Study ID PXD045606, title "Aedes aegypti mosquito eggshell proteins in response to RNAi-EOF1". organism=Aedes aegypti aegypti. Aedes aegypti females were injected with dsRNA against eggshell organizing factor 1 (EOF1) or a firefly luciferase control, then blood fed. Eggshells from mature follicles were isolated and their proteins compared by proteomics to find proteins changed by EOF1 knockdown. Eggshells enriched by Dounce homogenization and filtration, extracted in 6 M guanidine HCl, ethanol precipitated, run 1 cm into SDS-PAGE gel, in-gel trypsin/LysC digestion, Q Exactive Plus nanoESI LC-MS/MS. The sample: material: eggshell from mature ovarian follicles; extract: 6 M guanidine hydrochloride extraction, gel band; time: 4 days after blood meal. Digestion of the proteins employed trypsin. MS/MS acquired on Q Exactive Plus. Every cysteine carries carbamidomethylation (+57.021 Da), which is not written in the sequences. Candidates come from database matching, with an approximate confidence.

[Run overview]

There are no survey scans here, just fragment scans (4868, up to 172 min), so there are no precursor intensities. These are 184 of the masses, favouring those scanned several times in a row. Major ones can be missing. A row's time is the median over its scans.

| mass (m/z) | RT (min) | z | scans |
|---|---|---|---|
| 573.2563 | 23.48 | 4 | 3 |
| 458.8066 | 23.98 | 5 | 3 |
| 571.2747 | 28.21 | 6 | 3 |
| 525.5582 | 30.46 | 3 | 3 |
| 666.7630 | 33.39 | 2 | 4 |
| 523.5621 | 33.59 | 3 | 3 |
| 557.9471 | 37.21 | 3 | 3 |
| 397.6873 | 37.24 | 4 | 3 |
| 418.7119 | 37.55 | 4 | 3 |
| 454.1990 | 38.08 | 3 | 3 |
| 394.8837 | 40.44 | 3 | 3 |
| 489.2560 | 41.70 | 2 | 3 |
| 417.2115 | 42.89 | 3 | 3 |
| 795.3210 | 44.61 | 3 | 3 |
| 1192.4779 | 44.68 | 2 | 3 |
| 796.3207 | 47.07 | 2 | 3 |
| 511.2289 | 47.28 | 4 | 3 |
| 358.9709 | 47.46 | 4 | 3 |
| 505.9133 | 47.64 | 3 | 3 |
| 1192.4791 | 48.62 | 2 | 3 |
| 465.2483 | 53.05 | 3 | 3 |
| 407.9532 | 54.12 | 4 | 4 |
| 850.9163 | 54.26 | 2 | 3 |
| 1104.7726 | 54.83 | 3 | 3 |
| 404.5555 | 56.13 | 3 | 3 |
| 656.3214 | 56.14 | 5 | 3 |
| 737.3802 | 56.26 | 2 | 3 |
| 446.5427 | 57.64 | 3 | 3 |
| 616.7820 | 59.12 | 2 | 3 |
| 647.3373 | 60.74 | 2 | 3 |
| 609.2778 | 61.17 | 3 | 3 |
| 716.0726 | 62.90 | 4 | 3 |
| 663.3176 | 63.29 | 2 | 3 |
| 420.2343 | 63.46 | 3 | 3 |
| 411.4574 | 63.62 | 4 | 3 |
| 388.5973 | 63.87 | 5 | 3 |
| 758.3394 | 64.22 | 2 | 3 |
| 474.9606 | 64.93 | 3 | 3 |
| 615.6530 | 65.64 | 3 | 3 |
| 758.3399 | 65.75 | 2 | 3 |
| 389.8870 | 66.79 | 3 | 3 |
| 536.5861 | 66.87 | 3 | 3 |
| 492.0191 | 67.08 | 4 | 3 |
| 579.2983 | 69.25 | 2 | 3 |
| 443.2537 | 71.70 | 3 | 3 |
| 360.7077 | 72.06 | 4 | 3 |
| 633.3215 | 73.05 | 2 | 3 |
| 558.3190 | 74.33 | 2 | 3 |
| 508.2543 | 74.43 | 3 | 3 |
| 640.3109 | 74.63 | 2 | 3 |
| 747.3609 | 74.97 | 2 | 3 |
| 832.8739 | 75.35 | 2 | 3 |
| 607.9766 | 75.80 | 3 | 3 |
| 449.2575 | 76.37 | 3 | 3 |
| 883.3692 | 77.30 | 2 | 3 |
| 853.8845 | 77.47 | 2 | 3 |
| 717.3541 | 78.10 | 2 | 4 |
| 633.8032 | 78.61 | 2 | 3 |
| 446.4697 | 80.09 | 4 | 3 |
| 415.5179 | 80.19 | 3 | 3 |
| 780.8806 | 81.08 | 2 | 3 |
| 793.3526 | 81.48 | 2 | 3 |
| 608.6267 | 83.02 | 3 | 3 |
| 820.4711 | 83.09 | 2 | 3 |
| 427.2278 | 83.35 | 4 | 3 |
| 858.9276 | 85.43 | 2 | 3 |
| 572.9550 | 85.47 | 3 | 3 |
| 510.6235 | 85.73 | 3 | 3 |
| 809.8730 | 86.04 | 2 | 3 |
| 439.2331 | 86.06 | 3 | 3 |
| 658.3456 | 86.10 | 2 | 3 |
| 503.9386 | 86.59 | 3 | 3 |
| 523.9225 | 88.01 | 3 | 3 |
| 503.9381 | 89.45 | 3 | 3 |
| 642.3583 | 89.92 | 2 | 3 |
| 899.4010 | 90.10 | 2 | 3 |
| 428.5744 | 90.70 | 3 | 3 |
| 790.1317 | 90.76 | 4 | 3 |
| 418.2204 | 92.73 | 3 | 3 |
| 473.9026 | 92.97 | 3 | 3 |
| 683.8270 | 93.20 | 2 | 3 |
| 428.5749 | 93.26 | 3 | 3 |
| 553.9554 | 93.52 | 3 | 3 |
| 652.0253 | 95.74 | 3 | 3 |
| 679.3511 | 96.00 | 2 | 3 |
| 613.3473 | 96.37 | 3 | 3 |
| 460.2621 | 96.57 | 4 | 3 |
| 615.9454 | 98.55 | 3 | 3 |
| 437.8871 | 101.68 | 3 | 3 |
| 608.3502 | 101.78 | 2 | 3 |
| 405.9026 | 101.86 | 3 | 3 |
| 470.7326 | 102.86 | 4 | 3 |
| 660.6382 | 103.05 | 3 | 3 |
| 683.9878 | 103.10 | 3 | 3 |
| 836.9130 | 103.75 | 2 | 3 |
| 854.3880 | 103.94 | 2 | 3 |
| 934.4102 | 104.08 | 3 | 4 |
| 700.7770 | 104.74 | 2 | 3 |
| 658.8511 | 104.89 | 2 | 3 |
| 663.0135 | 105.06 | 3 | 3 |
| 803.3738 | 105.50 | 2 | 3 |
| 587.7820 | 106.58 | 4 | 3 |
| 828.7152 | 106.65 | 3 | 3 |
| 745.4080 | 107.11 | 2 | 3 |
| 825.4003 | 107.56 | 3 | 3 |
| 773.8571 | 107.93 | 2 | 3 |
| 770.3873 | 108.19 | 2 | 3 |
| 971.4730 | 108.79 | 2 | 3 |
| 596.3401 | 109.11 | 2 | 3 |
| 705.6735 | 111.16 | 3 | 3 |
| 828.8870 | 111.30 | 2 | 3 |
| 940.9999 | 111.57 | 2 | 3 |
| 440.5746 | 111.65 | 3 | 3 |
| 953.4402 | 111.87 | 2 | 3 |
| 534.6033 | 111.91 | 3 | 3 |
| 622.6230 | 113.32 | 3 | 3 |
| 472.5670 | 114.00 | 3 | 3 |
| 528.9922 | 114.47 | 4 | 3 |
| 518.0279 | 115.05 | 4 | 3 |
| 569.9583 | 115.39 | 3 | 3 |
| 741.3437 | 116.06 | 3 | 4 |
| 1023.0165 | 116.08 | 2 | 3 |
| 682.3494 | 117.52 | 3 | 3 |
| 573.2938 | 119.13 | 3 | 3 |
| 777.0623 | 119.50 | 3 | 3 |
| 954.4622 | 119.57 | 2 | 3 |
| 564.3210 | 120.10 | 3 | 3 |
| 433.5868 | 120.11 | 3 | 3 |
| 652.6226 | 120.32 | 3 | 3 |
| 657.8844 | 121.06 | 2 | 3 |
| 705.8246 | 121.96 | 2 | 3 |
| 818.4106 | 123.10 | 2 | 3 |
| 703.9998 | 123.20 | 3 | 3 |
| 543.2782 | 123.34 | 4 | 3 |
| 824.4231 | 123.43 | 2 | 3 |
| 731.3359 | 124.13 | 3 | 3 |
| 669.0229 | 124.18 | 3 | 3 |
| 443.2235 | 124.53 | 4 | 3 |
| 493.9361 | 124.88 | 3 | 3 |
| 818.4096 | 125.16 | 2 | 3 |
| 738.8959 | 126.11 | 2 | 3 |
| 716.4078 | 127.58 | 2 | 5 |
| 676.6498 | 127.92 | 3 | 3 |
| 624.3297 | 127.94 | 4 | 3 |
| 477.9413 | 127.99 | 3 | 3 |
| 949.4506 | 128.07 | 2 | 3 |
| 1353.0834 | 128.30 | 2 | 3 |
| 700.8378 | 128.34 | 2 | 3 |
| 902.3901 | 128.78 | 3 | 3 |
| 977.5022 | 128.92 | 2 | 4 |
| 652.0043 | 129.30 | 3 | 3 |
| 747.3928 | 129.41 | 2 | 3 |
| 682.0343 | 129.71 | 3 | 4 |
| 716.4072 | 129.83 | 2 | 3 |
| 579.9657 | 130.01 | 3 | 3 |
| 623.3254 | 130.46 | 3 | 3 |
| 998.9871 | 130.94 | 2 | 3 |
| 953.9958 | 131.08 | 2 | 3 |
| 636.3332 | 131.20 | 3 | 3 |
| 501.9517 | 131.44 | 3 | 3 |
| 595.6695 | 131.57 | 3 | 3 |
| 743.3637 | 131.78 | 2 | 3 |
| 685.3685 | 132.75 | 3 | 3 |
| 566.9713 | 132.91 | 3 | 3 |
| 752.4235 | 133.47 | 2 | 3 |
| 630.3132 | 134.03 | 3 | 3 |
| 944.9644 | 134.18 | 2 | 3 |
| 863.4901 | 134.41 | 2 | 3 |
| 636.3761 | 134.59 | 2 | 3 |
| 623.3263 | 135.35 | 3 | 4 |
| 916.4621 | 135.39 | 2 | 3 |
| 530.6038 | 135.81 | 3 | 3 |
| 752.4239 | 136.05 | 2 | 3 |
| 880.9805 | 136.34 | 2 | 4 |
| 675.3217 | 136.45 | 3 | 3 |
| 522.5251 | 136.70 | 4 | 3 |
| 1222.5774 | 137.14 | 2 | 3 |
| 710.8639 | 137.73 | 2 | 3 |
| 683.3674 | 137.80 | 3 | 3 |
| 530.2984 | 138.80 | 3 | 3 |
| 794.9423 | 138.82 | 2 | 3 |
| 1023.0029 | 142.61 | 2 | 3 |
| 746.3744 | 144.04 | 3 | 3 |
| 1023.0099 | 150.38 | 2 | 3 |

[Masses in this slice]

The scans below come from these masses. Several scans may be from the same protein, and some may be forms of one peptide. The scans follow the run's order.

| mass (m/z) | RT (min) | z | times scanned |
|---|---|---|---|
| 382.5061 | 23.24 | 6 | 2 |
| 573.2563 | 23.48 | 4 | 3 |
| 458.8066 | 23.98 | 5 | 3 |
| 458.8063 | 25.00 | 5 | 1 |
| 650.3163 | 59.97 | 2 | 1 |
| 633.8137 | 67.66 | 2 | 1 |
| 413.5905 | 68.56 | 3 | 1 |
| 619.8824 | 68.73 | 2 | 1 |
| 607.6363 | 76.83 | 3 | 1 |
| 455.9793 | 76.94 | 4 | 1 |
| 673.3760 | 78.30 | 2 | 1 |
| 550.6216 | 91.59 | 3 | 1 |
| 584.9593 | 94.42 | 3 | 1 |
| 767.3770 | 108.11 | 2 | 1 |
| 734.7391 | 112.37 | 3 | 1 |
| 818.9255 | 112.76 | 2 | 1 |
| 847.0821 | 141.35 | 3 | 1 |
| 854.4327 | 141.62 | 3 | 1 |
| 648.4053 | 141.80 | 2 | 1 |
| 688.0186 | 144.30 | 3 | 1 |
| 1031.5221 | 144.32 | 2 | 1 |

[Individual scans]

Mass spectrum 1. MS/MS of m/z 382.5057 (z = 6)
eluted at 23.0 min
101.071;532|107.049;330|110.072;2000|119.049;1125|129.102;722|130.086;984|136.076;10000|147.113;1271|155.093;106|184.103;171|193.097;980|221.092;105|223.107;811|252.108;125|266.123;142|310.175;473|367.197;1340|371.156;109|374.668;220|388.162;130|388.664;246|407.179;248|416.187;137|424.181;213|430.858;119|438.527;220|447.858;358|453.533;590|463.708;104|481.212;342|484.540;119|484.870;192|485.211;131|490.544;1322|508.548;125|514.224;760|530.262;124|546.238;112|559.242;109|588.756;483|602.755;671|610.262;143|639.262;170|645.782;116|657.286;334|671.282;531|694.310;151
Call: SYHNHHAYGHHQAYGYGYK [99%]
Protein: Uncharacterized protein (110678128, A0A6I8U5S9)
Fragment ions: 136.08 [immonium Y], 110.07 [immonium H], 367.20 [y3], 490.54 [b12^3], 147.11 [y1], 130.09 [y1-NH3], 193.10 [internal-YG-CO], 223.11 [a2], 514.22 [b13^3], 129.10 [y1-H2O], 602.76 [b10^2], 101.07 [immonium Q], 671.28 [b11^2], 310.18 [y2], 447.86 [b11^3], 388.66 [b6^2], 424.18 [b7^2], 184.10 [y3^2], 639.26 [b5], 266.12 [internal-HQ], 388.16 [b3], 252.11 [internal-HN], 530.26 [y4], 221.09 [internal-YG]

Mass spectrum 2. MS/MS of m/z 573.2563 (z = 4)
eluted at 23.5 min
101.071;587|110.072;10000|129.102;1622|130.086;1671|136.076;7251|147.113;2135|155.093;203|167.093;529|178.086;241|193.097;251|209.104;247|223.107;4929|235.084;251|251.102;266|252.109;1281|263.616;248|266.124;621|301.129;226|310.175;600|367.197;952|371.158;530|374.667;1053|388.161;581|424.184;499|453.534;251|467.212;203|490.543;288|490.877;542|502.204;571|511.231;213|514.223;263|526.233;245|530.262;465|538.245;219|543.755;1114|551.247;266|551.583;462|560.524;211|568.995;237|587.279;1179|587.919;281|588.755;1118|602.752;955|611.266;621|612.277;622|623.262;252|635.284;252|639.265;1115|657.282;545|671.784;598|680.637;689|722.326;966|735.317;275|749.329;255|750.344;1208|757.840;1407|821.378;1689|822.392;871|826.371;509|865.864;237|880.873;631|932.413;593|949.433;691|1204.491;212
The same neutral mass as scan 1, in a different charge state and at about the same time. Recurring here: that scan's b7^2, b10^2, b12^3, b13^3, y1, y2, y3 and y4.
Call: SYHNHHAYGHHQAYGYGYK [99%]
Protein: Uncharacterized protein (110678128, A0A6I8U5S9)
Fragment ions: 110.07 [immonium H], 136.08 [immonium Y], 223.11 [a2], 147.11 [y1], 821.38 [y7], 130.09 [y1-NH3], 129.10 [y1-H2O], 757.84 [y13^2], 252.11 [internal-HN], 750.34 [y6], 587.28 [y5], 639.27 [b5], 543.76 [y9^2], 722.33 [y12^2], 602.75 [b10^2], 367.20 [y3], 949.43 [y8], 680.64 [y17^3], 880.87 [b15^2], 612.28 [y10^2], 266.12 [internal-HQ], 611.27 [a5], 310.18 [y2], 932.41 [y8-NH3], 101.07 [immonium Q], 388.16 [b3], 502.20 [b4], 826.37 [y14^2], 424.18 [b7^2], 530.26 [y4], 551.58 [y14^3 13C], 490.54 [b12^3], 735.32 [b12^2], 551.25 [y14^3], 251.10 [b2], 514.22 [b13^3], 749.33 [y13-NH3^2], 209.10 [internal-HA], 569.00 [p-NH3^4], 301.13 [internal-YH], 1204.49 [b10]

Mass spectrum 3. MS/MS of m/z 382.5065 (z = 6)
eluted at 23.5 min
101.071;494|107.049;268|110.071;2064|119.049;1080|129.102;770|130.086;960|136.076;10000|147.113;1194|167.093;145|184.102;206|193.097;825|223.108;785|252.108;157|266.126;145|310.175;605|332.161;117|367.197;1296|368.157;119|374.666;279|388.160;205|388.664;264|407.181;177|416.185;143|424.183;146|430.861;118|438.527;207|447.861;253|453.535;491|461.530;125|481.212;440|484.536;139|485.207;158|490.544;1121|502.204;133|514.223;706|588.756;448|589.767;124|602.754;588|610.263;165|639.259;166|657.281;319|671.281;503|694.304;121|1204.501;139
Same neutral mass as scan 2, in a different charge state and at about the same time. Shared peaks include that scan's b7^2, b10, b10^2, b12^3, b13^3, y1, y2 and y3.
Call: SYHNHHAYGHHQAYGYGYK [99%]
Protein: Uncharacterized protein (110678128, A0A6I8U5S9)
Fragment ions: 136.08 [immonium Y], 110.07 [immonium H], 367.20 [y3], 147.11 [y1], 490.54 [b12^3], 130.09 [y1-NH3], 223.11 [a2], 129.10 [y1-H2O], 514.22 [b13^3], 310.18 [y2], 602.75 [b10^2], 671.28 [b11^2], 101.07 [immonium Q], 388.66 [b6^2], 447.86 [b11^3], 184.10 [y3^2], 388.16 [b3], 639.26 [b5], 252.11 [internal-HN], 424.18 [b7^2], 266.13 [internal-HQ], 1204.50 [b10], 502.20 [b4]

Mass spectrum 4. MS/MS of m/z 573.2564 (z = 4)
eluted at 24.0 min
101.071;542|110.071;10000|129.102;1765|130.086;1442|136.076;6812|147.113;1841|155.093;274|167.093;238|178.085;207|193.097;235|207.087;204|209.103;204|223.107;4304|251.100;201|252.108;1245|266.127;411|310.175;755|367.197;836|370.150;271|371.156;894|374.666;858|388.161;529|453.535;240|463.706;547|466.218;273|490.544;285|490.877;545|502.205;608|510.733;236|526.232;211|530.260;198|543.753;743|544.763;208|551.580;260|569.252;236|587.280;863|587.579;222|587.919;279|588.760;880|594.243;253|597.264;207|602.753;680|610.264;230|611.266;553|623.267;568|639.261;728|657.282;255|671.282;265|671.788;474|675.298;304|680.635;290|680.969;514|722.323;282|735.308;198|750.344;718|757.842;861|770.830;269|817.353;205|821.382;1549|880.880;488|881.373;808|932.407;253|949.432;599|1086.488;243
Same precursor as scan 2. Recurring here: scan 2's y5, y6, y7, y8, y9^2, y12^2, y13^2 and y17^3.
Call: SYHNHHAYGHHQAYGYGYK [99%]
Protein: Uncharacterized protein (110678128, A0A6I8U5S9)
Fragment ions: 110.07 [immonium H], 136.08 [immonium Y], 223.11 [a2], 147.11 [y1], 129.10 [y1-H2O], 821.38 [y7], 130.09 [y1-NH3], 252.11 [internal-HN], 587.28 [y5], 757.84 [y13^2], 367.20 [y3], 310.18 [y2], 543.75 [y9^2], 639.26 [b5], 750.34 [y6], 602.75 [b10^2], 502.21 [b4], 949.43 [y8], 611.27 [a5], 101.07 [immonium Q], 388.16 [b3], 680.97 [y17^3 13C], 880.88 [b15^2], 680.64 [y17^3], 490.54 [b12^3], 722.32 [y12^2], 370.15 [b3-H2O], 770.83 [b13^2], 671.28 [b11^2], 594.24 [b10-NH3^2], 932.41 [y8-NH3], 1086.49 [y9], 510.73 [y17^4], 587.58 [b15^3], 209.10 [internal-HA], 251.10 [b2], 530.26 [y4], 735.31 [b12^2]

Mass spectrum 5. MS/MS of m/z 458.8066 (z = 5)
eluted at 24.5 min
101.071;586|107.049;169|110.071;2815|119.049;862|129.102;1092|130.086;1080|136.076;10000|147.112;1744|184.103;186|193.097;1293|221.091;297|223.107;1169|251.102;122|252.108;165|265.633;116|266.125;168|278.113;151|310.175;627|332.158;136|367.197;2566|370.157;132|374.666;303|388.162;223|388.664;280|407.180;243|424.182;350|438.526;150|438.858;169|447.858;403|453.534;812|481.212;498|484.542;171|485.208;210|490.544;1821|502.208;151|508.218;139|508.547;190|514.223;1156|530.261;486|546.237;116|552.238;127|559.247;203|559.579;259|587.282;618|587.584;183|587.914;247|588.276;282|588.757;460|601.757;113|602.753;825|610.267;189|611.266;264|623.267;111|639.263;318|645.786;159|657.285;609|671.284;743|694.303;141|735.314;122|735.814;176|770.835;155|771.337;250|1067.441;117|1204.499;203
Same neutral mass as scan 4, in a different charge state. Recurring here: scan 4's b12^3, b13^2, b15^3, y1, y2, y3, y4 and y5.
Call: SYHNHHAYGHHQAYGYGYK [99%]
Protein: Uncharacterized protein (110678128, A0A6I8U5S9)
Fragment ions: 136.08 [immonium Y], 110.07 [immonium H], 367.20 [y3], 490.54 [b12^3], 147.11 [y1], 193.10 [internal-YG-CO], 223.11 [a2], 514.22 [b13^3], 129.10 [y1-H2O], 130.09 [y1-NH3], 602.75 [b10^2], 671.28 [b11^2], 310.18 [y2], 587.28 [y5], 101.07 [immonium Q], 530.26 [y4], 447.86 [b11^3], 424.18 [b7^2], 639.26 [b5], 221.09 [internal-YG], 388.66 [b6^2], 611.27 [a5], 771.34 [b13^2 13C], 587.91 [b15^3 13C], 388.16 [b3], 1204.50 [b10], 184.10 [y3^2], 587.58 [b15^3], 735.81 [b12^2 13C], 266.13 [internal-HQ], 252.11 [internal-HN], 770.84 [b13^2], 502.21 [b4], 278.11 [internal-GYG], 251.10 [b2], 735.31 [b12^2], 1067.44 [b9], 265.63 [y4^2]

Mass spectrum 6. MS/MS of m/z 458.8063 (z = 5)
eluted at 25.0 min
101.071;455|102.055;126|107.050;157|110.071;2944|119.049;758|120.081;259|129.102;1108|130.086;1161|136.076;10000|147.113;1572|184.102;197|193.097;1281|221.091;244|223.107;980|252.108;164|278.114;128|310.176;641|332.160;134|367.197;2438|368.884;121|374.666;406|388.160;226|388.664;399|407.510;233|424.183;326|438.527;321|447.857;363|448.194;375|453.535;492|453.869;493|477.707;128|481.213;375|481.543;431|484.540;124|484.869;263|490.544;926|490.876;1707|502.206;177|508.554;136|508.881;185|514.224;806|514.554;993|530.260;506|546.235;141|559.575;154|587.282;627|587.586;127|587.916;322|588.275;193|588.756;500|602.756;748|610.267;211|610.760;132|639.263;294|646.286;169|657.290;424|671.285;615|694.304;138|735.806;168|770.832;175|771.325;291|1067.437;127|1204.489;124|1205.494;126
Same neutral mass as scan 3, at another charge, but 2 min later. Recurring here: that scan's b11^2, b11^3, b12^3, b13^3, y1, y2, y3 and y3^2.
Call: SYHNHHAYGHHQAYGYGYK [99%]
Protein: Uncharacterized protein (110678128, A0A6I8U5S9)
Fragment ions: 136.08 [immonium Y], 110.07 [immonium H], 367.20 [y3], 147.11 [y1], 193.10 [internal-YG-CO], 130.09 [y1-NH3], 129.10 [y1-H2O], 514.55 [b13^3 13C], 223.11 [a2], 490.54 [b12^3], 514.22 [b13^3], 602.76 [b10^2], 310.18 [y2], 587.28 [y5], 671.29 [b11^2], 530.26 [y4], 101.07 [immonium Q], 388.66 [b6^2], 448.19 [b11^3 13C], 447.86 [b11^3], 424.18 [b7^2], 639.26 [b5], 221.09 [internal-YG], 388.16 [b3], 184.10 [y3^2], 502.21 [b4], 770.83 [b13^2], 252.11 [internal-HN], 278.11 [internal-GYG], 587.59 [b15^3], 1067.44 [b9]

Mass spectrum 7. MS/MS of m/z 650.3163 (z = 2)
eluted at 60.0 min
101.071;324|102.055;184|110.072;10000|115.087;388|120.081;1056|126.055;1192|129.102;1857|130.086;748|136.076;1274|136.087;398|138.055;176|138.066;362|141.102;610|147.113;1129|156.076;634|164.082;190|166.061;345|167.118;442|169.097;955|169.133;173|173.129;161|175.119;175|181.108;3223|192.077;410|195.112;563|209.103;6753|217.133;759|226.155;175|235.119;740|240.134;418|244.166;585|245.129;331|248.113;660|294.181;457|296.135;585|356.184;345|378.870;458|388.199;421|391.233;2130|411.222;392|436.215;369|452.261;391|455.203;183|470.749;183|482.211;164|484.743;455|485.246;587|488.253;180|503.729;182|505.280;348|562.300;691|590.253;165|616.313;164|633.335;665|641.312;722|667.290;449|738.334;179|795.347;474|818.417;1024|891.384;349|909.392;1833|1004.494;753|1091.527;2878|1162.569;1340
Call: HASWGQAGNPFK [99%]
Protein: Uncharacterized protein (5578439, A0A1S4EW32)
Fragment ions: 110.07 [immonium H], 209.10 [b2], 181.11 [a2], 1091.53 [y10], 391.23 [y3], 129.10 [y1-H2O], 909.39 [b9], 1162.57 [y11], 147.11 [y1], 120.08 [immonium F], 818.42 [y8], 217.13 [internal-PF-CO], 1004.49 [y9], 130.09 [y1-NH3], 641.31 [p-H2O^2], 562.30 [y5], 633.34 [y6], 296.14 [b3], 795.35 [b8], 294.18 [y2], 667.29 [b6], 891.38 [b9-H2O], 505.28 [y4], 245.13 [internal-PF], 101.07 [immonium Q], 455.20 [b9^2], 503.73 [b10^2], 488.25 [y4-NH3], 738.33 [b7], 616.31 [y6-NH3], 482.21 [b4]

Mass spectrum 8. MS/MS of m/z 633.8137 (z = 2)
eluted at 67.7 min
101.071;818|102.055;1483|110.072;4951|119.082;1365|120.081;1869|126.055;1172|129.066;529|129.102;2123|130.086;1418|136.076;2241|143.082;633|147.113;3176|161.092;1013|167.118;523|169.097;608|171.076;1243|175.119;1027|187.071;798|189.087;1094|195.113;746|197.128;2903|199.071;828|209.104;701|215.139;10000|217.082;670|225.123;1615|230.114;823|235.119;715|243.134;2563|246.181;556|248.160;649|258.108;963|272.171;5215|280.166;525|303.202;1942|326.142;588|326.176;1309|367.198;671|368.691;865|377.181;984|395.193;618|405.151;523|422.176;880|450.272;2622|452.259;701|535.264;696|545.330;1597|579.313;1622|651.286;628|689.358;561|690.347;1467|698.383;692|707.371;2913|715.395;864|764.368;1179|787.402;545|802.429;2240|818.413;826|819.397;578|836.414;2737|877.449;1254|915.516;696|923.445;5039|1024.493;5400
Call: ELTSEQEFGVK [99%]
Protein: Uncharacterized protein (5578439, A0A1S4EW32)
Fragment ions: 215.14 [a2], 1024.49 [y9], 923.45 [y8], 147.11 [y1], 707.37 [y6], 836.41 [y7], 450.27 [y4], 243.13 [b2], 129.10 [y1-H2O], 303.20 [y3], 120.08 [immonium F], 579.31 [y5], 225.12 [b2-H2O], 102.06 [a1], 690.35 [y6-NH3], 130.09 [y1-NH3], 171.08 [internal-TS-H2O], 189.09 [internal-TS], 161.09 [internal-TS-CO], 258.11 [internal-EQ], 199.07 [internal-SE-H2O], 230.11 [internal-EQ-CO], 101.07 [immonium Q], 217.08 [internal-SE], 689.36 [y6-H2O], 246.18 [y2]

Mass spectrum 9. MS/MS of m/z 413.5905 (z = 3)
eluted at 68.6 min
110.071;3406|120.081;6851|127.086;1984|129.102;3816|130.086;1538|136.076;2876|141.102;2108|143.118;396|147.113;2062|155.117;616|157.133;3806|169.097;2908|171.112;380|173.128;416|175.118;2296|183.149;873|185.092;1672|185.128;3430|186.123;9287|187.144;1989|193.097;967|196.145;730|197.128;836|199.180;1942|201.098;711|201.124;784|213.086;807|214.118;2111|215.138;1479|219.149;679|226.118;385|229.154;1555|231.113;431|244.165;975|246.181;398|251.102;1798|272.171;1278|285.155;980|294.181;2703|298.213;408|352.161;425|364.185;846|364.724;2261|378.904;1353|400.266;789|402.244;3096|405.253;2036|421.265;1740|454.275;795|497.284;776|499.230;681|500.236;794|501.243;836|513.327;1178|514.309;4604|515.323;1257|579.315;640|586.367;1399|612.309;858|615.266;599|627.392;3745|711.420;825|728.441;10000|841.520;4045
Call: NVALITLNRPK [99%]
Protein: Probable enoyl-CoA hydratase, mitochondrial (5563904, Q17E10)
Fragment ions: 728.44 [y6], 186.12 [a2], 514.31 [y4], 841.52 [y7], 129.10 [y1-H2O], 627.39 [y5], 364.72 [y6^2], 214.12 [b2], 147.11 [y1], 421.27 [y7^2], 130.09 [y1-NH3], 513.33 [y9^2], 285.16 [b3], 244.17 [y2], 711.42 [y6-NH3], 400.27 [y3], 497.28 [y4-NH3], 298.21 [internal-ALI]

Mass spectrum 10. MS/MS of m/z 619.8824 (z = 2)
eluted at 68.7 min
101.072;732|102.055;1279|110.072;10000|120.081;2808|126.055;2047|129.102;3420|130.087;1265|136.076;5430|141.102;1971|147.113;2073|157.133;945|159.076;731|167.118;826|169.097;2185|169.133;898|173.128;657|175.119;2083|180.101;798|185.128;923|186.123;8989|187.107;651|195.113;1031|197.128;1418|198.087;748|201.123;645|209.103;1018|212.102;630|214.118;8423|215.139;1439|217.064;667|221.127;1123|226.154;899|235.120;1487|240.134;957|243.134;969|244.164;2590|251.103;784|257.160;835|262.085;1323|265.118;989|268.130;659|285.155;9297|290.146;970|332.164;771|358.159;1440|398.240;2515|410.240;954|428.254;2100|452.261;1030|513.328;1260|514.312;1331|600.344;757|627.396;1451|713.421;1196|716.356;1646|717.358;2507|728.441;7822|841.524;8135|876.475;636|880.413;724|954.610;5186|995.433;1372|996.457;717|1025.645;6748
Same neutral mass as scan 9, at another charge and at about the same time. Recurring here: scan 9's b3, y1, y2, y4, y5, y6, y7 and y9^2.
Call: NVALITLNRPK [99%]
Protein: Probable enoyl-CoA hydratase, mitochondrial (5563904, Q17E10)
Fragment ions: 285.16 [b3], 186.12 [a2], 214.12 [b2], 841.52 [y7], 728.44 [y6], 1025.65 [y9], 954.61 [y8], 129.10 [y1-H2O], 244.16 [y2], 398.24 [b4], 147.11 [y1], 627.40 [y5], 215.14 [internal-IT], 197.13 [internal-IT-H2O], 514.31 [y4], 130.09 [y1-NH3], 513.33 [y9^2], 157.13 [internal-AL-CO], 185.13 [internal-AL], 226.15 [y2-H2O], 257.16 [a3], 268.13 [b3-NH3]

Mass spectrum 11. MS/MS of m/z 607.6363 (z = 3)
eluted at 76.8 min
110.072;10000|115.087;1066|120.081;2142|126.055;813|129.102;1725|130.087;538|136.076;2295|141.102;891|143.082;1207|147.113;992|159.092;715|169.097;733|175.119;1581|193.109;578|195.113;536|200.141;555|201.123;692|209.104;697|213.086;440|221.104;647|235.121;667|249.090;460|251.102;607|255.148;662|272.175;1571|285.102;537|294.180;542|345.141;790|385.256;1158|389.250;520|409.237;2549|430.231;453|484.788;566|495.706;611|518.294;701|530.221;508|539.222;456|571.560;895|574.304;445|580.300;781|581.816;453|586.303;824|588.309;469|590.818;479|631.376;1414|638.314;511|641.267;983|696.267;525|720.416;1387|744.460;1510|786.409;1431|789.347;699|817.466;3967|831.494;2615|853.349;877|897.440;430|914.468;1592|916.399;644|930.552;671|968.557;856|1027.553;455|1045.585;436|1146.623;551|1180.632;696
Call: HM(+15.99)EINPDHSIIETLR [99%]
Protein: Heat shock protein 83 (5565405, A0A903UYI8)
Fragment ions: 110.07 [immonium H], 831.49 [y7], 175.12 [y1], 744.46 [y6], 631.38 [y5], 641.27 [b5], 853.35 [b7], 968.56 [y8], 586.30 [p-CH4SO^3], 518.29 [y4], 789.35 [b7-CH4SO], 1180.63 [y10], 221.10 [b2-CH4SO], 495.71 [b8^2], 285.10 [b2], 389.25 [y3], 530.22 [b9-H2O^2], 590.82 [y10^2], 539.22 [b9^2], 581.82 [y10-H2O^2]
Looks chimeric with: AASDIAM(+15.99)TDLPPTHPIR (3+, m/z 607.98): 143.08 [b2], 345.14 [b4], 385.26 [y3], 720.42 [y6], 817.47 [y7], 930.55 [y8], 1146.62 [y10]

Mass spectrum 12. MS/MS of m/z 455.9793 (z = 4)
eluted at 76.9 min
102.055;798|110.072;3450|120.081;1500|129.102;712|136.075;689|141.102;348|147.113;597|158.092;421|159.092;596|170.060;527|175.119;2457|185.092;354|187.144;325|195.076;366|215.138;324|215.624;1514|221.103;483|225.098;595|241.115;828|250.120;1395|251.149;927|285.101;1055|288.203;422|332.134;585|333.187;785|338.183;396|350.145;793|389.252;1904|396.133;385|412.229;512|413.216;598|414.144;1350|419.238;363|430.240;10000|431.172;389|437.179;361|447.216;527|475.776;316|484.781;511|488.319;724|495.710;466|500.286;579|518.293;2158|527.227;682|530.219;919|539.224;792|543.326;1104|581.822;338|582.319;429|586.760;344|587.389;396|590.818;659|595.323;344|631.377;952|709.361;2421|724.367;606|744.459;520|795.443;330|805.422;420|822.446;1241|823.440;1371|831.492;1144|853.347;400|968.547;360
Same neutral mass as scan 11, in a different charge state and at about the same time. Shared peaks include that scan's y1, y3, y4, y5, y6, y7, y8 and y10^2.
Call: HM(+15.99)EINPDHSIIETLR [99%]
Protein: Heat shock protein 83 (5565405, A0A903UYI8)
Fragment ions: 110.07 [immonium H], 175.12 [y1], 518.29 [y4], 389.25 [y3], 414.14 [b3], 831.49 [y7], 285.10 [b2], 631.38 [y5], 530.22 [b9-H2O^2], 102.06 [immonium E], 350.15 [b3-CH4SO], 539.22 [b9^2], 527.23 [b4], 590.82 [y10^2], 500.29 [y4-H2O], 744.46 [y6], 484.78 [y8^2], 221.10 [b2-CH4SO], 495.71 [b8^2], 288.20 [y2], 158.09 [y1-NH3], 853.35 [b7], 338.18 [internal-HSI], 396.13 [b3-H2O], 437.18 [internal-PDHS], 968.55 [y8], 586.76 [b10-H2O^2], 475.78 [y8-H2O^2]

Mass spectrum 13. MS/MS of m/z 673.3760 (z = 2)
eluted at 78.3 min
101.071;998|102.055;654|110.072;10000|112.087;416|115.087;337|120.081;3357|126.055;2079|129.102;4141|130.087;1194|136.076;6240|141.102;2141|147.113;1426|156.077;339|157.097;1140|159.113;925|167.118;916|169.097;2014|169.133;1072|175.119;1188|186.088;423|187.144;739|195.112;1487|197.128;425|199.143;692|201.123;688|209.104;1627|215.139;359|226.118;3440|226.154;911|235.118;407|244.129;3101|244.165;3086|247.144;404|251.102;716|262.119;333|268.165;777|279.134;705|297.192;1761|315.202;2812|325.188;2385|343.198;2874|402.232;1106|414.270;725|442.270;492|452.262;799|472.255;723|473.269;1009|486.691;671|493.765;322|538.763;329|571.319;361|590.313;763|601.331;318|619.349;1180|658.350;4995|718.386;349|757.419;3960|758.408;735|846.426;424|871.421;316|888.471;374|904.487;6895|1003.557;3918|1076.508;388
Call: VGSVVFVGQASAPK [99%]
Protein: Phosphate transporter (AaeL_AAEL007019, A0A1S4FF92)
Fragment ions: 904.49 [y9], 658.35 [y7], 129.10 [a2], 757.42 [y8], 1003.56 [y10], 226.12 [b3-H2O], 120.08 [immonium F], 244.13 [b3], 244.17 [y2], 343.20 [b4], 315.20 [y3], 325.19 [b4-H2O], 141.10 [internal-AP-CO], 169.10 [internal-AP], 297.19 [y3-H2O], 147.11 [y1], 130.09 [y1-NH3], 157.10 [b2], 402.23 [y4], 473.27 [y5], 101.07 [immonium Q], 226.15 [y2-H2O], 414.27 [a5], 199.14 [internal-VV], 442.27 [b5], 186.09 [internal-GQ], 247.14 [internal-VF], 571.32 [b6-H2O], 493.77 [y10-NH3^2], 601.33 [y6]

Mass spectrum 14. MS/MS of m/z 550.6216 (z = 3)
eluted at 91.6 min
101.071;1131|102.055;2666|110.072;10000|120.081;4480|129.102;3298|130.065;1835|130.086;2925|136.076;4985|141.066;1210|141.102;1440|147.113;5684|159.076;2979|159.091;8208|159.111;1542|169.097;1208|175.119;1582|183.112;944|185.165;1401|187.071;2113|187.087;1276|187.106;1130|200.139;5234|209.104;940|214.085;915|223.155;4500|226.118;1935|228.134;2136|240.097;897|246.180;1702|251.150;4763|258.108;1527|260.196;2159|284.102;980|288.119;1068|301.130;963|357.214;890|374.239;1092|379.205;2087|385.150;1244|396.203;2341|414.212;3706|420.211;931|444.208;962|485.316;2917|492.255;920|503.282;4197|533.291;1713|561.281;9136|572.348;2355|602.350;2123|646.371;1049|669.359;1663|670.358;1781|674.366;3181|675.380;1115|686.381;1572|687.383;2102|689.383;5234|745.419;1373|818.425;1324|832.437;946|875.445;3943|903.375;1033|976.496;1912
Call: HIYFITGESVEQVK [99%]
Protein: Heat shock protein 83 (5565405, A0A903UYI8)
Fragment ions: 110.07 [immonium H], 561.28 [b4], 147.11 [y1], 200.14 [internal-QV-CO], 689.38 [y6], 136.08 [immonium Y], 251.15 [b2], 223.16 [a2], 120.08 [immonium F], 503.28 [y4], 875.45 [y8], 414.21 [b3], 129.10 [y1-H2O], 674.37 [b5], 159.08 [internal-TG], 130.09 [y1-NH3], 102.06 [immonium E], 396.20 [b3-H2O], 228.13 [internal-QV], 602.35 [y5], 187.07 [internal-GE], 379.21 [b6-H2O^2], 976.50 [y9], 246.18 [y2], 159.11 [internal-SV-CO], 258.11 [internal-EQ], 818.43 [y7], 141.07 [internal-TG-H2O], 169.10 [internal-SV-H2O], 101.07 [immonium Q], 187.11 [internal-SV], 374.24 [y3], 288.12 [internal-TGE], 646.37 [a5], 444.21 [internal-SVEQ], 832.44 [b7], 240.10 [internal-EQ-H2O], 357.21 [y3-NH3]

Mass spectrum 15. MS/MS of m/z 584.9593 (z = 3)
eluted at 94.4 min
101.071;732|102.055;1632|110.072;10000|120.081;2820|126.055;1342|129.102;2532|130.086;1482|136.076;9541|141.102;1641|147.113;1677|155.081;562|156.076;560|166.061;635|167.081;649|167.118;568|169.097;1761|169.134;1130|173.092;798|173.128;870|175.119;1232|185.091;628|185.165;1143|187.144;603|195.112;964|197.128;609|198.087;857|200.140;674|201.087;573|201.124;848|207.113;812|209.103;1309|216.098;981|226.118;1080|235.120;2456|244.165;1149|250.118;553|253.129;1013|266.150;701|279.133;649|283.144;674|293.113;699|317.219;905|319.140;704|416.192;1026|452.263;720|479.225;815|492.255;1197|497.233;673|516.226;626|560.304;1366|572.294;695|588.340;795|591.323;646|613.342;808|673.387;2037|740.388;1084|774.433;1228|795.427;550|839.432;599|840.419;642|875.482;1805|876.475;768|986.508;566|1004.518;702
Call: EAVNTAYETTLNEGLK [99%]
Protein: Probable enoyl-CoA hydratase, mitochondrial (5563904, Q17E10)
Fragment ions: 136.08 [immonium Y], 129.10 [y1-H2O], 673.39 [y6], 875.48 [y8], 147.11 [y1], 102.06 [a1], 130.09 [y1-NH3], 560.30 [y5], 774.43 [y7], 317.22 [y3], 173.09 [a2], 1004.52 [y9], 497.23 [b5-H2O], 201.09 [b2], 986.51 [y9-H2O]

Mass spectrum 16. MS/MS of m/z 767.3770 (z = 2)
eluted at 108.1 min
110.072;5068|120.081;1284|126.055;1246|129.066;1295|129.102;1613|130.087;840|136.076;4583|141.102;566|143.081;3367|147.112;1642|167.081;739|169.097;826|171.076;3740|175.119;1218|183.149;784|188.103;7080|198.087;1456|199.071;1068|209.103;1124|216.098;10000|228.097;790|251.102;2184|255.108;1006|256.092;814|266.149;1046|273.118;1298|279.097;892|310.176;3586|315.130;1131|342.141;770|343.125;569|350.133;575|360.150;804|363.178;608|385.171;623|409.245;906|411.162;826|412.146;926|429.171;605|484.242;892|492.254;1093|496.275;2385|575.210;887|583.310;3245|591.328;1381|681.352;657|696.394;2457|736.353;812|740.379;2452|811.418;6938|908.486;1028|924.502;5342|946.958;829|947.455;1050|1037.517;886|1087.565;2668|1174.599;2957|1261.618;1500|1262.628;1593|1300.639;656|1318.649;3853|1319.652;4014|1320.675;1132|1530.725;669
Call: NTGSSYIDLSSVYK [99%]
Protein: Uncharacterized protein (5578439, A0A1S4EW32)
Fragment ions: 216.10 [b2], 188.10 [a2], 811.42 [y7], 924.50 [y8], 136.08 [immonium Y], 1319.65 [y12 13C], 1318.65 [y12], 310.18 [y2], 583.31 [y5], 1174.60 [y10], 1087.57 [y9], 696.39 [y6], 496.28 [y4], 251.10 [internal-SY], 147.11 [y1], 129.10 [y1-H2O], 1262.63 [y11 13C], 1261.62 [y11], 198.09 [b2-H2O], 273.12 [b3], 199.07 [b2-NH3], 255.11 [b3-H2O], 409.25 [y3], 130.09 [y1-NH3], 256.09 [b3-NH3], 360.15 [b4], 342.14 [b4-H2O], 1300.64 [y12-H2O], 429.17 [b5-H2O], 343.13 [b4-NH3]

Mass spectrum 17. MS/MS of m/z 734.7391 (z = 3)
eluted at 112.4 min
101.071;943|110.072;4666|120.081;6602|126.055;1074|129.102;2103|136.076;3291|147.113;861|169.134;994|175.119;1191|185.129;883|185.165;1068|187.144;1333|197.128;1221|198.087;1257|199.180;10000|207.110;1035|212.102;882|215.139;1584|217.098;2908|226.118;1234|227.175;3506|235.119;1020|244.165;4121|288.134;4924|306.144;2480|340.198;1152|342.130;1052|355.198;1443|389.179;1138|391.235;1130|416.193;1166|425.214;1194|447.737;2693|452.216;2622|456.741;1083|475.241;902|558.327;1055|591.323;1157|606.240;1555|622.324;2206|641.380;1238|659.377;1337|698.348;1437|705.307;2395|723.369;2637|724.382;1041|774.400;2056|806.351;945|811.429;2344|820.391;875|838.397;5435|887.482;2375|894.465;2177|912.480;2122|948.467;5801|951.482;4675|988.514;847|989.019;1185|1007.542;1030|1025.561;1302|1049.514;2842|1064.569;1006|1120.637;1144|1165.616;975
Call: LIPNKEAGTLTIIDTGIGM(+15.99)TK [90%]
Protein: Heat shock protein 83 (5565405, A0A903UYI8)
Fragment ions: 199.18 [a2], 838.40 [y8], 951.48 [y9], 227.18 [b2], 723.37 [y7], 452.22 [y4], 887.48 [y9-CH4SO], 622.32 [y6], 129.10 [y1-H2O], 774.40 [y8-CH4SO], 659.38 [y7-CH4SO], 989.02 [y19^2 13C], 340.20 [internal-PNK], 1120.64 [b11-H2O], 558.33 [y6-CH4SO], 1064.57 [y10], 1165.62 [y11], 820.39 [y8-H2O], 147.11 [y1], 988.51 [y19^2]

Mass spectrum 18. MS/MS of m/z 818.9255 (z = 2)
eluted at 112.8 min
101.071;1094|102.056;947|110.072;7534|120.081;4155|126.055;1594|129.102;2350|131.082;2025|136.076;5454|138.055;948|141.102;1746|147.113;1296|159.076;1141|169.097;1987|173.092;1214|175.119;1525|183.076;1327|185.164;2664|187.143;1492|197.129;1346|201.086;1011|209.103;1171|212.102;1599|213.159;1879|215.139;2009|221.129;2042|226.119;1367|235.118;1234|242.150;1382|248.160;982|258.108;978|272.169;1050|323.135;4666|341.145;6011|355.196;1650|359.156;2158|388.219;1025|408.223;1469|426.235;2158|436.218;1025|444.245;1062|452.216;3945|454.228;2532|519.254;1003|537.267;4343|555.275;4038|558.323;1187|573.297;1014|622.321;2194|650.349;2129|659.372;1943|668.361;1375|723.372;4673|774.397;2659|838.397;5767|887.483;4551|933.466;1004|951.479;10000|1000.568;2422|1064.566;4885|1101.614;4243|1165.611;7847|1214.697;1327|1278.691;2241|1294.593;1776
Relative to scan 17, this peptide measures about 565.36 Da lighter. The peaks in common include that scan's y1, y4, y6, y7, y8, y9, y10 and y11.
Call: EAGTLTIIDTGIGM(+15.99)TK [99%]
Protein: Heat shock protein 83 (5565405, A0A903UYI8)
Fragment ions: 951.48 [y9], 1165.61 [y11], 341.15 [b4-H2O], 838.40 [y8], 1064.57 [y10], 723.37 [y7], 887.48 [y9-CH4SO], 1101.61 [y11-CH4SO], 555.28 [b6-H2O], 452.22 [y4], 774.40 [y8-CH4SO], 454.23 [b5-H2O], 1000.57 [y10-CH4SO], 129.10 [y1-H2O], 1278.69 [y12], 622.32 [y6], 359.16 [b4], 131.08 [internal-GT-CO], 215.14 [internal-TL], 659.37 [y7-CH4SO], 187.14 [internal-TL-CO], 668.36 [b7-H2O], 197.13 [internal-TL-H2O], 183.08 [b2-H2O], 1214.70 [y12-CH4SO], 147.11 [y1], 173.09 [a2], 558.32 [y6-CH4SO], 159.08 [internal-GT], 388.22 [y4-CH4SO], 201.09 [b2], 933.47 [y9-H2O], 248.16 [y2], 258.11 [b3], 102.06 [a1]

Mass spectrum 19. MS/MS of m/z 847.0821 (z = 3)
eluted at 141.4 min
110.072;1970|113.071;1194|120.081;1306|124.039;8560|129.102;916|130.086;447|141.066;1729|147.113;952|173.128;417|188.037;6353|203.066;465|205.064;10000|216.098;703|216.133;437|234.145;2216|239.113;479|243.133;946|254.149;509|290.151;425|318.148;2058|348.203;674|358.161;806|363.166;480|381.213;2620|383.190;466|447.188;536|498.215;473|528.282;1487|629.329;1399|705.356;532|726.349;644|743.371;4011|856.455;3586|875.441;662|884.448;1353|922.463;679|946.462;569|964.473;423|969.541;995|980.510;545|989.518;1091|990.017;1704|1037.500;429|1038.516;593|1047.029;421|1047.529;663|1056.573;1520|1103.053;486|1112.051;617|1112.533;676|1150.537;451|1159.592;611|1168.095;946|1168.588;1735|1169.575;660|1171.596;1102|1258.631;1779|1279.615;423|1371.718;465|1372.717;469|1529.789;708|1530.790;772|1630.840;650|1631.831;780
Call: GM(+15.99)LEDPIHTGTLSDSLINTFFSK [99%]
Protein: Uncharacterized protein (5578439, A0A1S4EW32)
Fragment ions: 205.06 [b2], 743.37 [y6], 856.46 [y7], 381.21 [y3], 234.15 [y2], 318.15 [b3], 110.07 [immonium H], 1258.63 [y11], 1168.59 [y21^2 13C], 141.07 [b2-CH4SO], 990.02 [y18^2 13C], 1056.57 [y9], 528.28 [y4], 629.33 [y5], 884.45 [y16^2], 120.08 [immonium F], 1171.60 [y10], 989.52 [y18^2], 969.54 [y8], 147.11 [y1], 243.13 [internal-LE], 1168.10 [y21^2], 129.10 [y1-H2O], 358.16 [internal-LED], 1631.83 [y15 13C], 1530.79 [y14 13C], 1529.79 [y14], 216.10 [internal-NT], 348.20 [internal-PIH], 1047.53 [y19^2 13C], 875.44 [y16-H2O^2], 1630.84 [y15], 726.35 [y6-NH3], 1038.52 [y19-NH3^2], 946.46 [b9-CH4SO], 980.51 [y18-H2O^2], 447.19 [b4], 254.15 [b3-CH4SO], 363.17 [internal-NTF], 239.11 [internal-HT], 1372.72 [y12 13C], 383.19 [b4-CH4SO], 203.07 [internal-SD], 1371.72 [y12], 130.09 [y1-NH3], 216.13 [y2-H2O], 290.15 [a3], 1047.03 [y19^2]

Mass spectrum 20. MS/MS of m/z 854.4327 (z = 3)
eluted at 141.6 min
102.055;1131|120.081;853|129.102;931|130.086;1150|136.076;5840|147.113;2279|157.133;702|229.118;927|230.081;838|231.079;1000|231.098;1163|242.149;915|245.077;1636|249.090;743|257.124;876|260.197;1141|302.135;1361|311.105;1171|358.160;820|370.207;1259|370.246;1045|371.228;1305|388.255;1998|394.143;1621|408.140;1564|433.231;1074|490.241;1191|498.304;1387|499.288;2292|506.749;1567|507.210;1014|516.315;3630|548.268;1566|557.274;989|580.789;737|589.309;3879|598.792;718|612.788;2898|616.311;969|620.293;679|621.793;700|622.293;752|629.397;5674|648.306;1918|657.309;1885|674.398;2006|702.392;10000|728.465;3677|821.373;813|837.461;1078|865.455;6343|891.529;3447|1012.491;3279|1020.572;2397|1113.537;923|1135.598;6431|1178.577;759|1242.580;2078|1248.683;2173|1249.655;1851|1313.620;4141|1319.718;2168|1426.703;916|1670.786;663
Call: RGFEVIYM(+15.99)TEAIDEYVIQQLK [99%]
Protein: Heat shock protein 83 (5565405, A0A903UYI8)
Fragment ions: 702.39 [b6], 1135.60 [y9], 865.46 [b7], 136.08 [immonium Y], 629.40 [y5], 1313.62 [b11], 589.31 [b5], 728.47 [y6], 516.32 [y4], 891.53 [y7], 1012.49 [b8], 612.79 [b10-H2O^2], 1020.57 [y8], 499.29 [y4-NH3], 147.11 [y1], 1248.68 [y10], 1319.72 [y11], 1242.58 [b10], 674.40 [a6], 388.26 [y3], 648.31 [b11-H2O^2], 657.31 [b11^2], 245.08 [internal-DE], 506.75 [b8^2], 548.27 [b9-H2O^2], 408.14 [internal-DEY], 498.30 [y4-H2O], 302.14 [internal-TEA], 371.23 [y3-NH3], 370.21 [internal-IQQ], 490.24 [b4], 311.11 [internal-YM(+15.99)], 231.10 [internal-TE], 130.09 [y1-NH3], 260.20 [y2], 102.06 [immonium E], 837.46 [a7], 433.23 [b7^2], 370.25 [y3-H2O], 507.21 [internal-DEYV], 231.08 [internal-M(+15.99)T-H2O], 557.27 [b9^2], 129.10 [y1-H2O], 229.12 [internal-EV], 1113.54 [b9], 1426.70 [b12], 242.15 [internal-IQ], 257.12 [internal-QQ], 120.08 [immonium F], 358.16 [internal-IDE], 1178.58 [b10-CH4SO], 622.29 [b10^2 13C], 249.09 [internal-M(+15.99)T], 621.79 [b10^2]

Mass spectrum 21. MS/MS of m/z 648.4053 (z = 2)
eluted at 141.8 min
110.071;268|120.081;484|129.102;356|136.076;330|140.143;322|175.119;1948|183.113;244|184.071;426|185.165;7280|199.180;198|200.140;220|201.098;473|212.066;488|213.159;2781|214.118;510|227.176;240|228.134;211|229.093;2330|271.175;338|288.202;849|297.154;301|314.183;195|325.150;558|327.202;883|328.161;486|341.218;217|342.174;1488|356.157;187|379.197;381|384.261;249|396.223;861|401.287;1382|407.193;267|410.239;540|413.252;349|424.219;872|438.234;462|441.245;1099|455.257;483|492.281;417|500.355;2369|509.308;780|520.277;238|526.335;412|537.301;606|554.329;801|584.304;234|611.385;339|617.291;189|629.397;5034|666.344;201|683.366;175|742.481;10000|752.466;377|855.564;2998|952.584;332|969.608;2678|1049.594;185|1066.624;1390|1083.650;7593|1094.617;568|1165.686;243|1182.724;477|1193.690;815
Call: LVNNLLEVLIR [99%]
Protein: AAEL006542-PA (AaeL_AAEL006542, A0A1S4FDY4)
Fragment ions: 742.48 [y6], 1083.65 [y9], 185.17 [a2], 629.40 [y5], 855.56 [y7], 213.16 [b2], 969.61 [y8], 500.36 [y4], 229.09 [internal-NN], 175.12 [y1], 342.17 [internal-NNL], 1066.62 [y9-NH3], 401.29 [y3], 441.25 [b4], 327.20 [b3], 424.22 [b4-NH3], 288.20 [y2], 554.33 [b5], 537.30 [b5-NH3], 214.12 [internal-VN], 328.16 [internal-VNN], 455.26 [internal-NNLL], 1182.72 [y10], 201.10 [internal-NN-CO], 526.34 [a5], 413.25 [a4], 611.39 [y5-H2O], 271.18 [y2-NH3], 952.58 [y8-NH3], 384.26 [y3-NH3], 1165.69 [y10-NH3], 227.18 [internal-LL], 200.14 [internal-NL-CO], 341.22 [internal-NLL], 228.13 [internal-NL], 199.18 [internal-LL-CO]

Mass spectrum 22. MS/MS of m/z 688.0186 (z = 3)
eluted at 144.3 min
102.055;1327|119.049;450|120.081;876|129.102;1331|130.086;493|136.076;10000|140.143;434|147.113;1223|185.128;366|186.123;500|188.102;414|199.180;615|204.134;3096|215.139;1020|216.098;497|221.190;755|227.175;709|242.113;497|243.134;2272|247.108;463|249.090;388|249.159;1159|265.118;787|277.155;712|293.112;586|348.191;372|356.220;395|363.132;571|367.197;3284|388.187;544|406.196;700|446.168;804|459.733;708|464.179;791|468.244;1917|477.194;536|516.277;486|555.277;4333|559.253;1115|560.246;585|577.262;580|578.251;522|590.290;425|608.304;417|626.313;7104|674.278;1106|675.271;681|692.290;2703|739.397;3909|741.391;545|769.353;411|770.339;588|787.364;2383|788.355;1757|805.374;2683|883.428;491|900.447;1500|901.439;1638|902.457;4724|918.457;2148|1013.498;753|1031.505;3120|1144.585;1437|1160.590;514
Call: NTM(+15.99)TIDILLEYLASTYGK [99%]
Protein: Uncharacterized protein (5578439, A0A1S4EW32)
Fragment ions: 136.08 [immonium Y], 626.31 [y6], 902.46 [y8], 555.28 [y5], 739.40 [y7], 367.20 [y3], 1031.51 [y9], 204.13 [y2], 692.29 [b6], 805.37 [b7], 787.36 [b7-H2O], 243.13 [internal-LE], 918.46 [b8], 468.24 [y4], 788.36 [b7-NH3], 901.44 [b8-NH3], 900.45 [b8-H2O], 1144.59 [y10], 129.10 [y1-H2O], 102.06 [immonium E], 147.11 [y1], 249.16 [internal-YL-CO], 559.25 [b5-H2O], 674.28 [b6-H2O], 215.14 [internal-TI], 446.17 [b4-H2O], 464.18 [b4], 265.12 [internal-TY], 1013.50 [y9-H2O], 277.16 [internal-YL], 227.18 [internal-IL], 406.20 [internal-LEY], 675.27 [b6-NH3], 199.18 [internal-IL-CO], 293.11 [internal-EY], 577.26 [b5], 363.13 [b3], 388.19 [internal-LEY-H2O], 1160.59 [b10], 186.12 [y2-H2O], 216.10 [b2], 130.09 [y1-NH3], 247.11 [internal-TY-H2O], 608.30 [y6-H2O], 188.10 [a2], 356.22 [internal-LLE], 249.09 [internal-TM(+15.99)], 348.19 [internal-YLA], 185.13 [internal-LA]

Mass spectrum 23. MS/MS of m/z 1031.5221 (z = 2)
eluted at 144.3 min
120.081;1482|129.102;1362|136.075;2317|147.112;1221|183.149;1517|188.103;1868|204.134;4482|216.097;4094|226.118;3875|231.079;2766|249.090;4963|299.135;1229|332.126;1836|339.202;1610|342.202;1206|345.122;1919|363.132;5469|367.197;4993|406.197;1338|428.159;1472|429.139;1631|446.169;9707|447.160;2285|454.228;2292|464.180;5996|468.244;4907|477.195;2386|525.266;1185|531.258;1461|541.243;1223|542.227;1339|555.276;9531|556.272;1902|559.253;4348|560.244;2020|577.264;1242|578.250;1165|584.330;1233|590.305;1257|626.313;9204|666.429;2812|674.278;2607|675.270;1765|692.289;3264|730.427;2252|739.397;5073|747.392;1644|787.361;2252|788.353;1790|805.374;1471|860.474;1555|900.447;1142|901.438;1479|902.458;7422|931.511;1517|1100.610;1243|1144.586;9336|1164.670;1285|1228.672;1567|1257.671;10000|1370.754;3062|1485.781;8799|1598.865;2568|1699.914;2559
Same neutral mass as scan 22, at another charge and at about the same time. Shared peaks include scan 22's y2, y3, y4, y5, y6, y7, y8 and y10.
Call: NTM(+15.99)TIDILLEYLASTYGK [99%]
Protein: Uncharacterized protein (5578439, A0A1S4EW32)
Fragment ions: 1257.67 [y11], 446.17 [b4-H2O], 555.28 [y5], 1144.59 [y10], 626.31 [y6], 1485.78 [y13], 902.46 [y8], 464.18 [b4], 363.13 [b3], 739.40 [y7], 367.20 [y3], 249.09 [internal-TM(+15.99)], 468.24 [y4], 204.13 [y2], 559.25 [b5-H2O], 216.10 [b2], 692.29 [b6], 1370.75 [y12], 231.08 [internal-TM(+15.99)-H2O], 674.28 [b6-H2O], 1598.87 [y14], 1699.91 [y15], 136.08 [immonium Y], 787.36 [b7-H2O], 345.12 [b3-H2O], 188.10 [a2], 788.35 [b7-NH3], 675.27 [b6-NH3], 901.44 [b8-NH3], 805.37 [b7], 129.10 [y1-H2O], 406.20 [internal-LEY], 577.26 [b5], 299.14 [b3-CH4SO], 147.11 [y1], 342.20 [internal-IDI], 900.45 [b8-H2O]

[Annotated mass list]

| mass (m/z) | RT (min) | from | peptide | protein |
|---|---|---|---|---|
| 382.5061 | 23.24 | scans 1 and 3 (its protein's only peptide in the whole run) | SYHNHHAYGHHQAYGYGYK | Uncharacterized protein (A0A6I8U5S9) (rests on one peptide) |
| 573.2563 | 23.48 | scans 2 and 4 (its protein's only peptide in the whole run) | SYHNHHAYGHHQAYGYGYK | Uncharacterized protein (A0A6I8U5S9) (rests on one peptide) |
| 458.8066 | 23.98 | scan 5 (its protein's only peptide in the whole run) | SYHNHHAYGHHQAYGYGYK | Uncharacterized protein (A0A6I8U5S9) (rests on one peptide) |
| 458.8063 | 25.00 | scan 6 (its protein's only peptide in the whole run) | SYHNHHAYGHHQAYGYGYK | Uncharacterized protein (A0A6I8U5S9) (rests on one peptide) |
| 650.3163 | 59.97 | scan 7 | HASWGQAGNPFK | Uncharacterized protein (A0A1S4EW32) |
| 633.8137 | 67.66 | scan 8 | ELTSEQEFGVK | Uncharacterized protein (A0A1S4EW32) |
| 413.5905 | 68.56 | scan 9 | NVALITLNRPK | Probable enoyl-CoA hydratase, mitochondrial (Q17E10) |
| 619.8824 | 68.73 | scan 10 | NVALITLNRPK | Probable enoyl-CoA hydratase, mitochondrial (Q17E10) |
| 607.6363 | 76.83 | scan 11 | HM(+15.99)EINPDHSIIETLR | Heat shock protein 83 (A0A903UYI8) |
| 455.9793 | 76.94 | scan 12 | HM(+15.99)EINPDHSIIETLR | Heat shock protein 83 (A0A903UYI8) |
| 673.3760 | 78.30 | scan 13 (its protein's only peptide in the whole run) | VGSVVFVGQASAPK | Phosphate transporter (A0A1S4FF92) (rests on one peptide) |
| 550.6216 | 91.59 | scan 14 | HIYFITGESVEQVK | Heat shock protein 83 (A0A903UYI8) |
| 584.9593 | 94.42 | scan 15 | EAVNTAYETTLNEGLK | Probable enoyl-CoA hydratase, mitochondrial (Q17E10) |
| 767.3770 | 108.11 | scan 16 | NTGSSYIDLSSVYK | Uncharacterized protein (A0A1S4EW32) |
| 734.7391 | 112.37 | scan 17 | LIPNKEAGTLTIIDTGIGM(+15.99)TK | Heat shock protein 83 (A0A903UYI8) |
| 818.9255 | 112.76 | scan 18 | EAGTLTIIDTGIGM(+15.99)TK | Heat shock protein 83 (A0A903UYI8) |
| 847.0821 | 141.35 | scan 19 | GM(+15.99)LEDPIHTGTLSDSLINTFFSK | Uncharacterized protein (A0A1S4EW32) |
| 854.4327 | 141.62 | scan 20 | RGFEVIYM(+15.99)TEAIDEYVIQQLK | Heat shock protein 83 (A0A903UYI8) |
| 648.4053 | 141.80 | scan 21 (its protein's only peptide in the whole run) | LVNNLLEVLIR | AAEL006542-PA (A0A1S4FDY4) (rests on one peptide) |
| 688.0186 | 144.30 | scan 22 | NTM(+15.99)TIDILLEYLASTYGK | Uncharacterized protein (A0A1S4EW32) |
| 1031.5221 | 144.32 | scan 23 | NTM(+15.99)TIDILLEYLASTYGK | Uncharacterized protein (A0A1S4EW32) |

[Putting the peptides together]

- Scans 7, 8, 16, 19, 22 and 23: 5 peptides of Uncharacterized protein (5578439, A0A1S4EW32). These scans cover residues 105-133, 182-193, 330-343 and 501-523 of its 697 residues.
- Scans 9, 10 and 15: 2 peptides of Probable enoyl-CoA hydratase, mitochondrial (5563904, Q17E10). These scans cover residues 48-58 and 244-259 of its 292 residues.
- Scans 11, 12, 14, 17, 18 and 20: 5 peptides of Heat shock protein 83 (5565405, A0A903UYI8). These scans cover residues 71-91, 471-484, 495-515 and 614-628 of its 715 residues.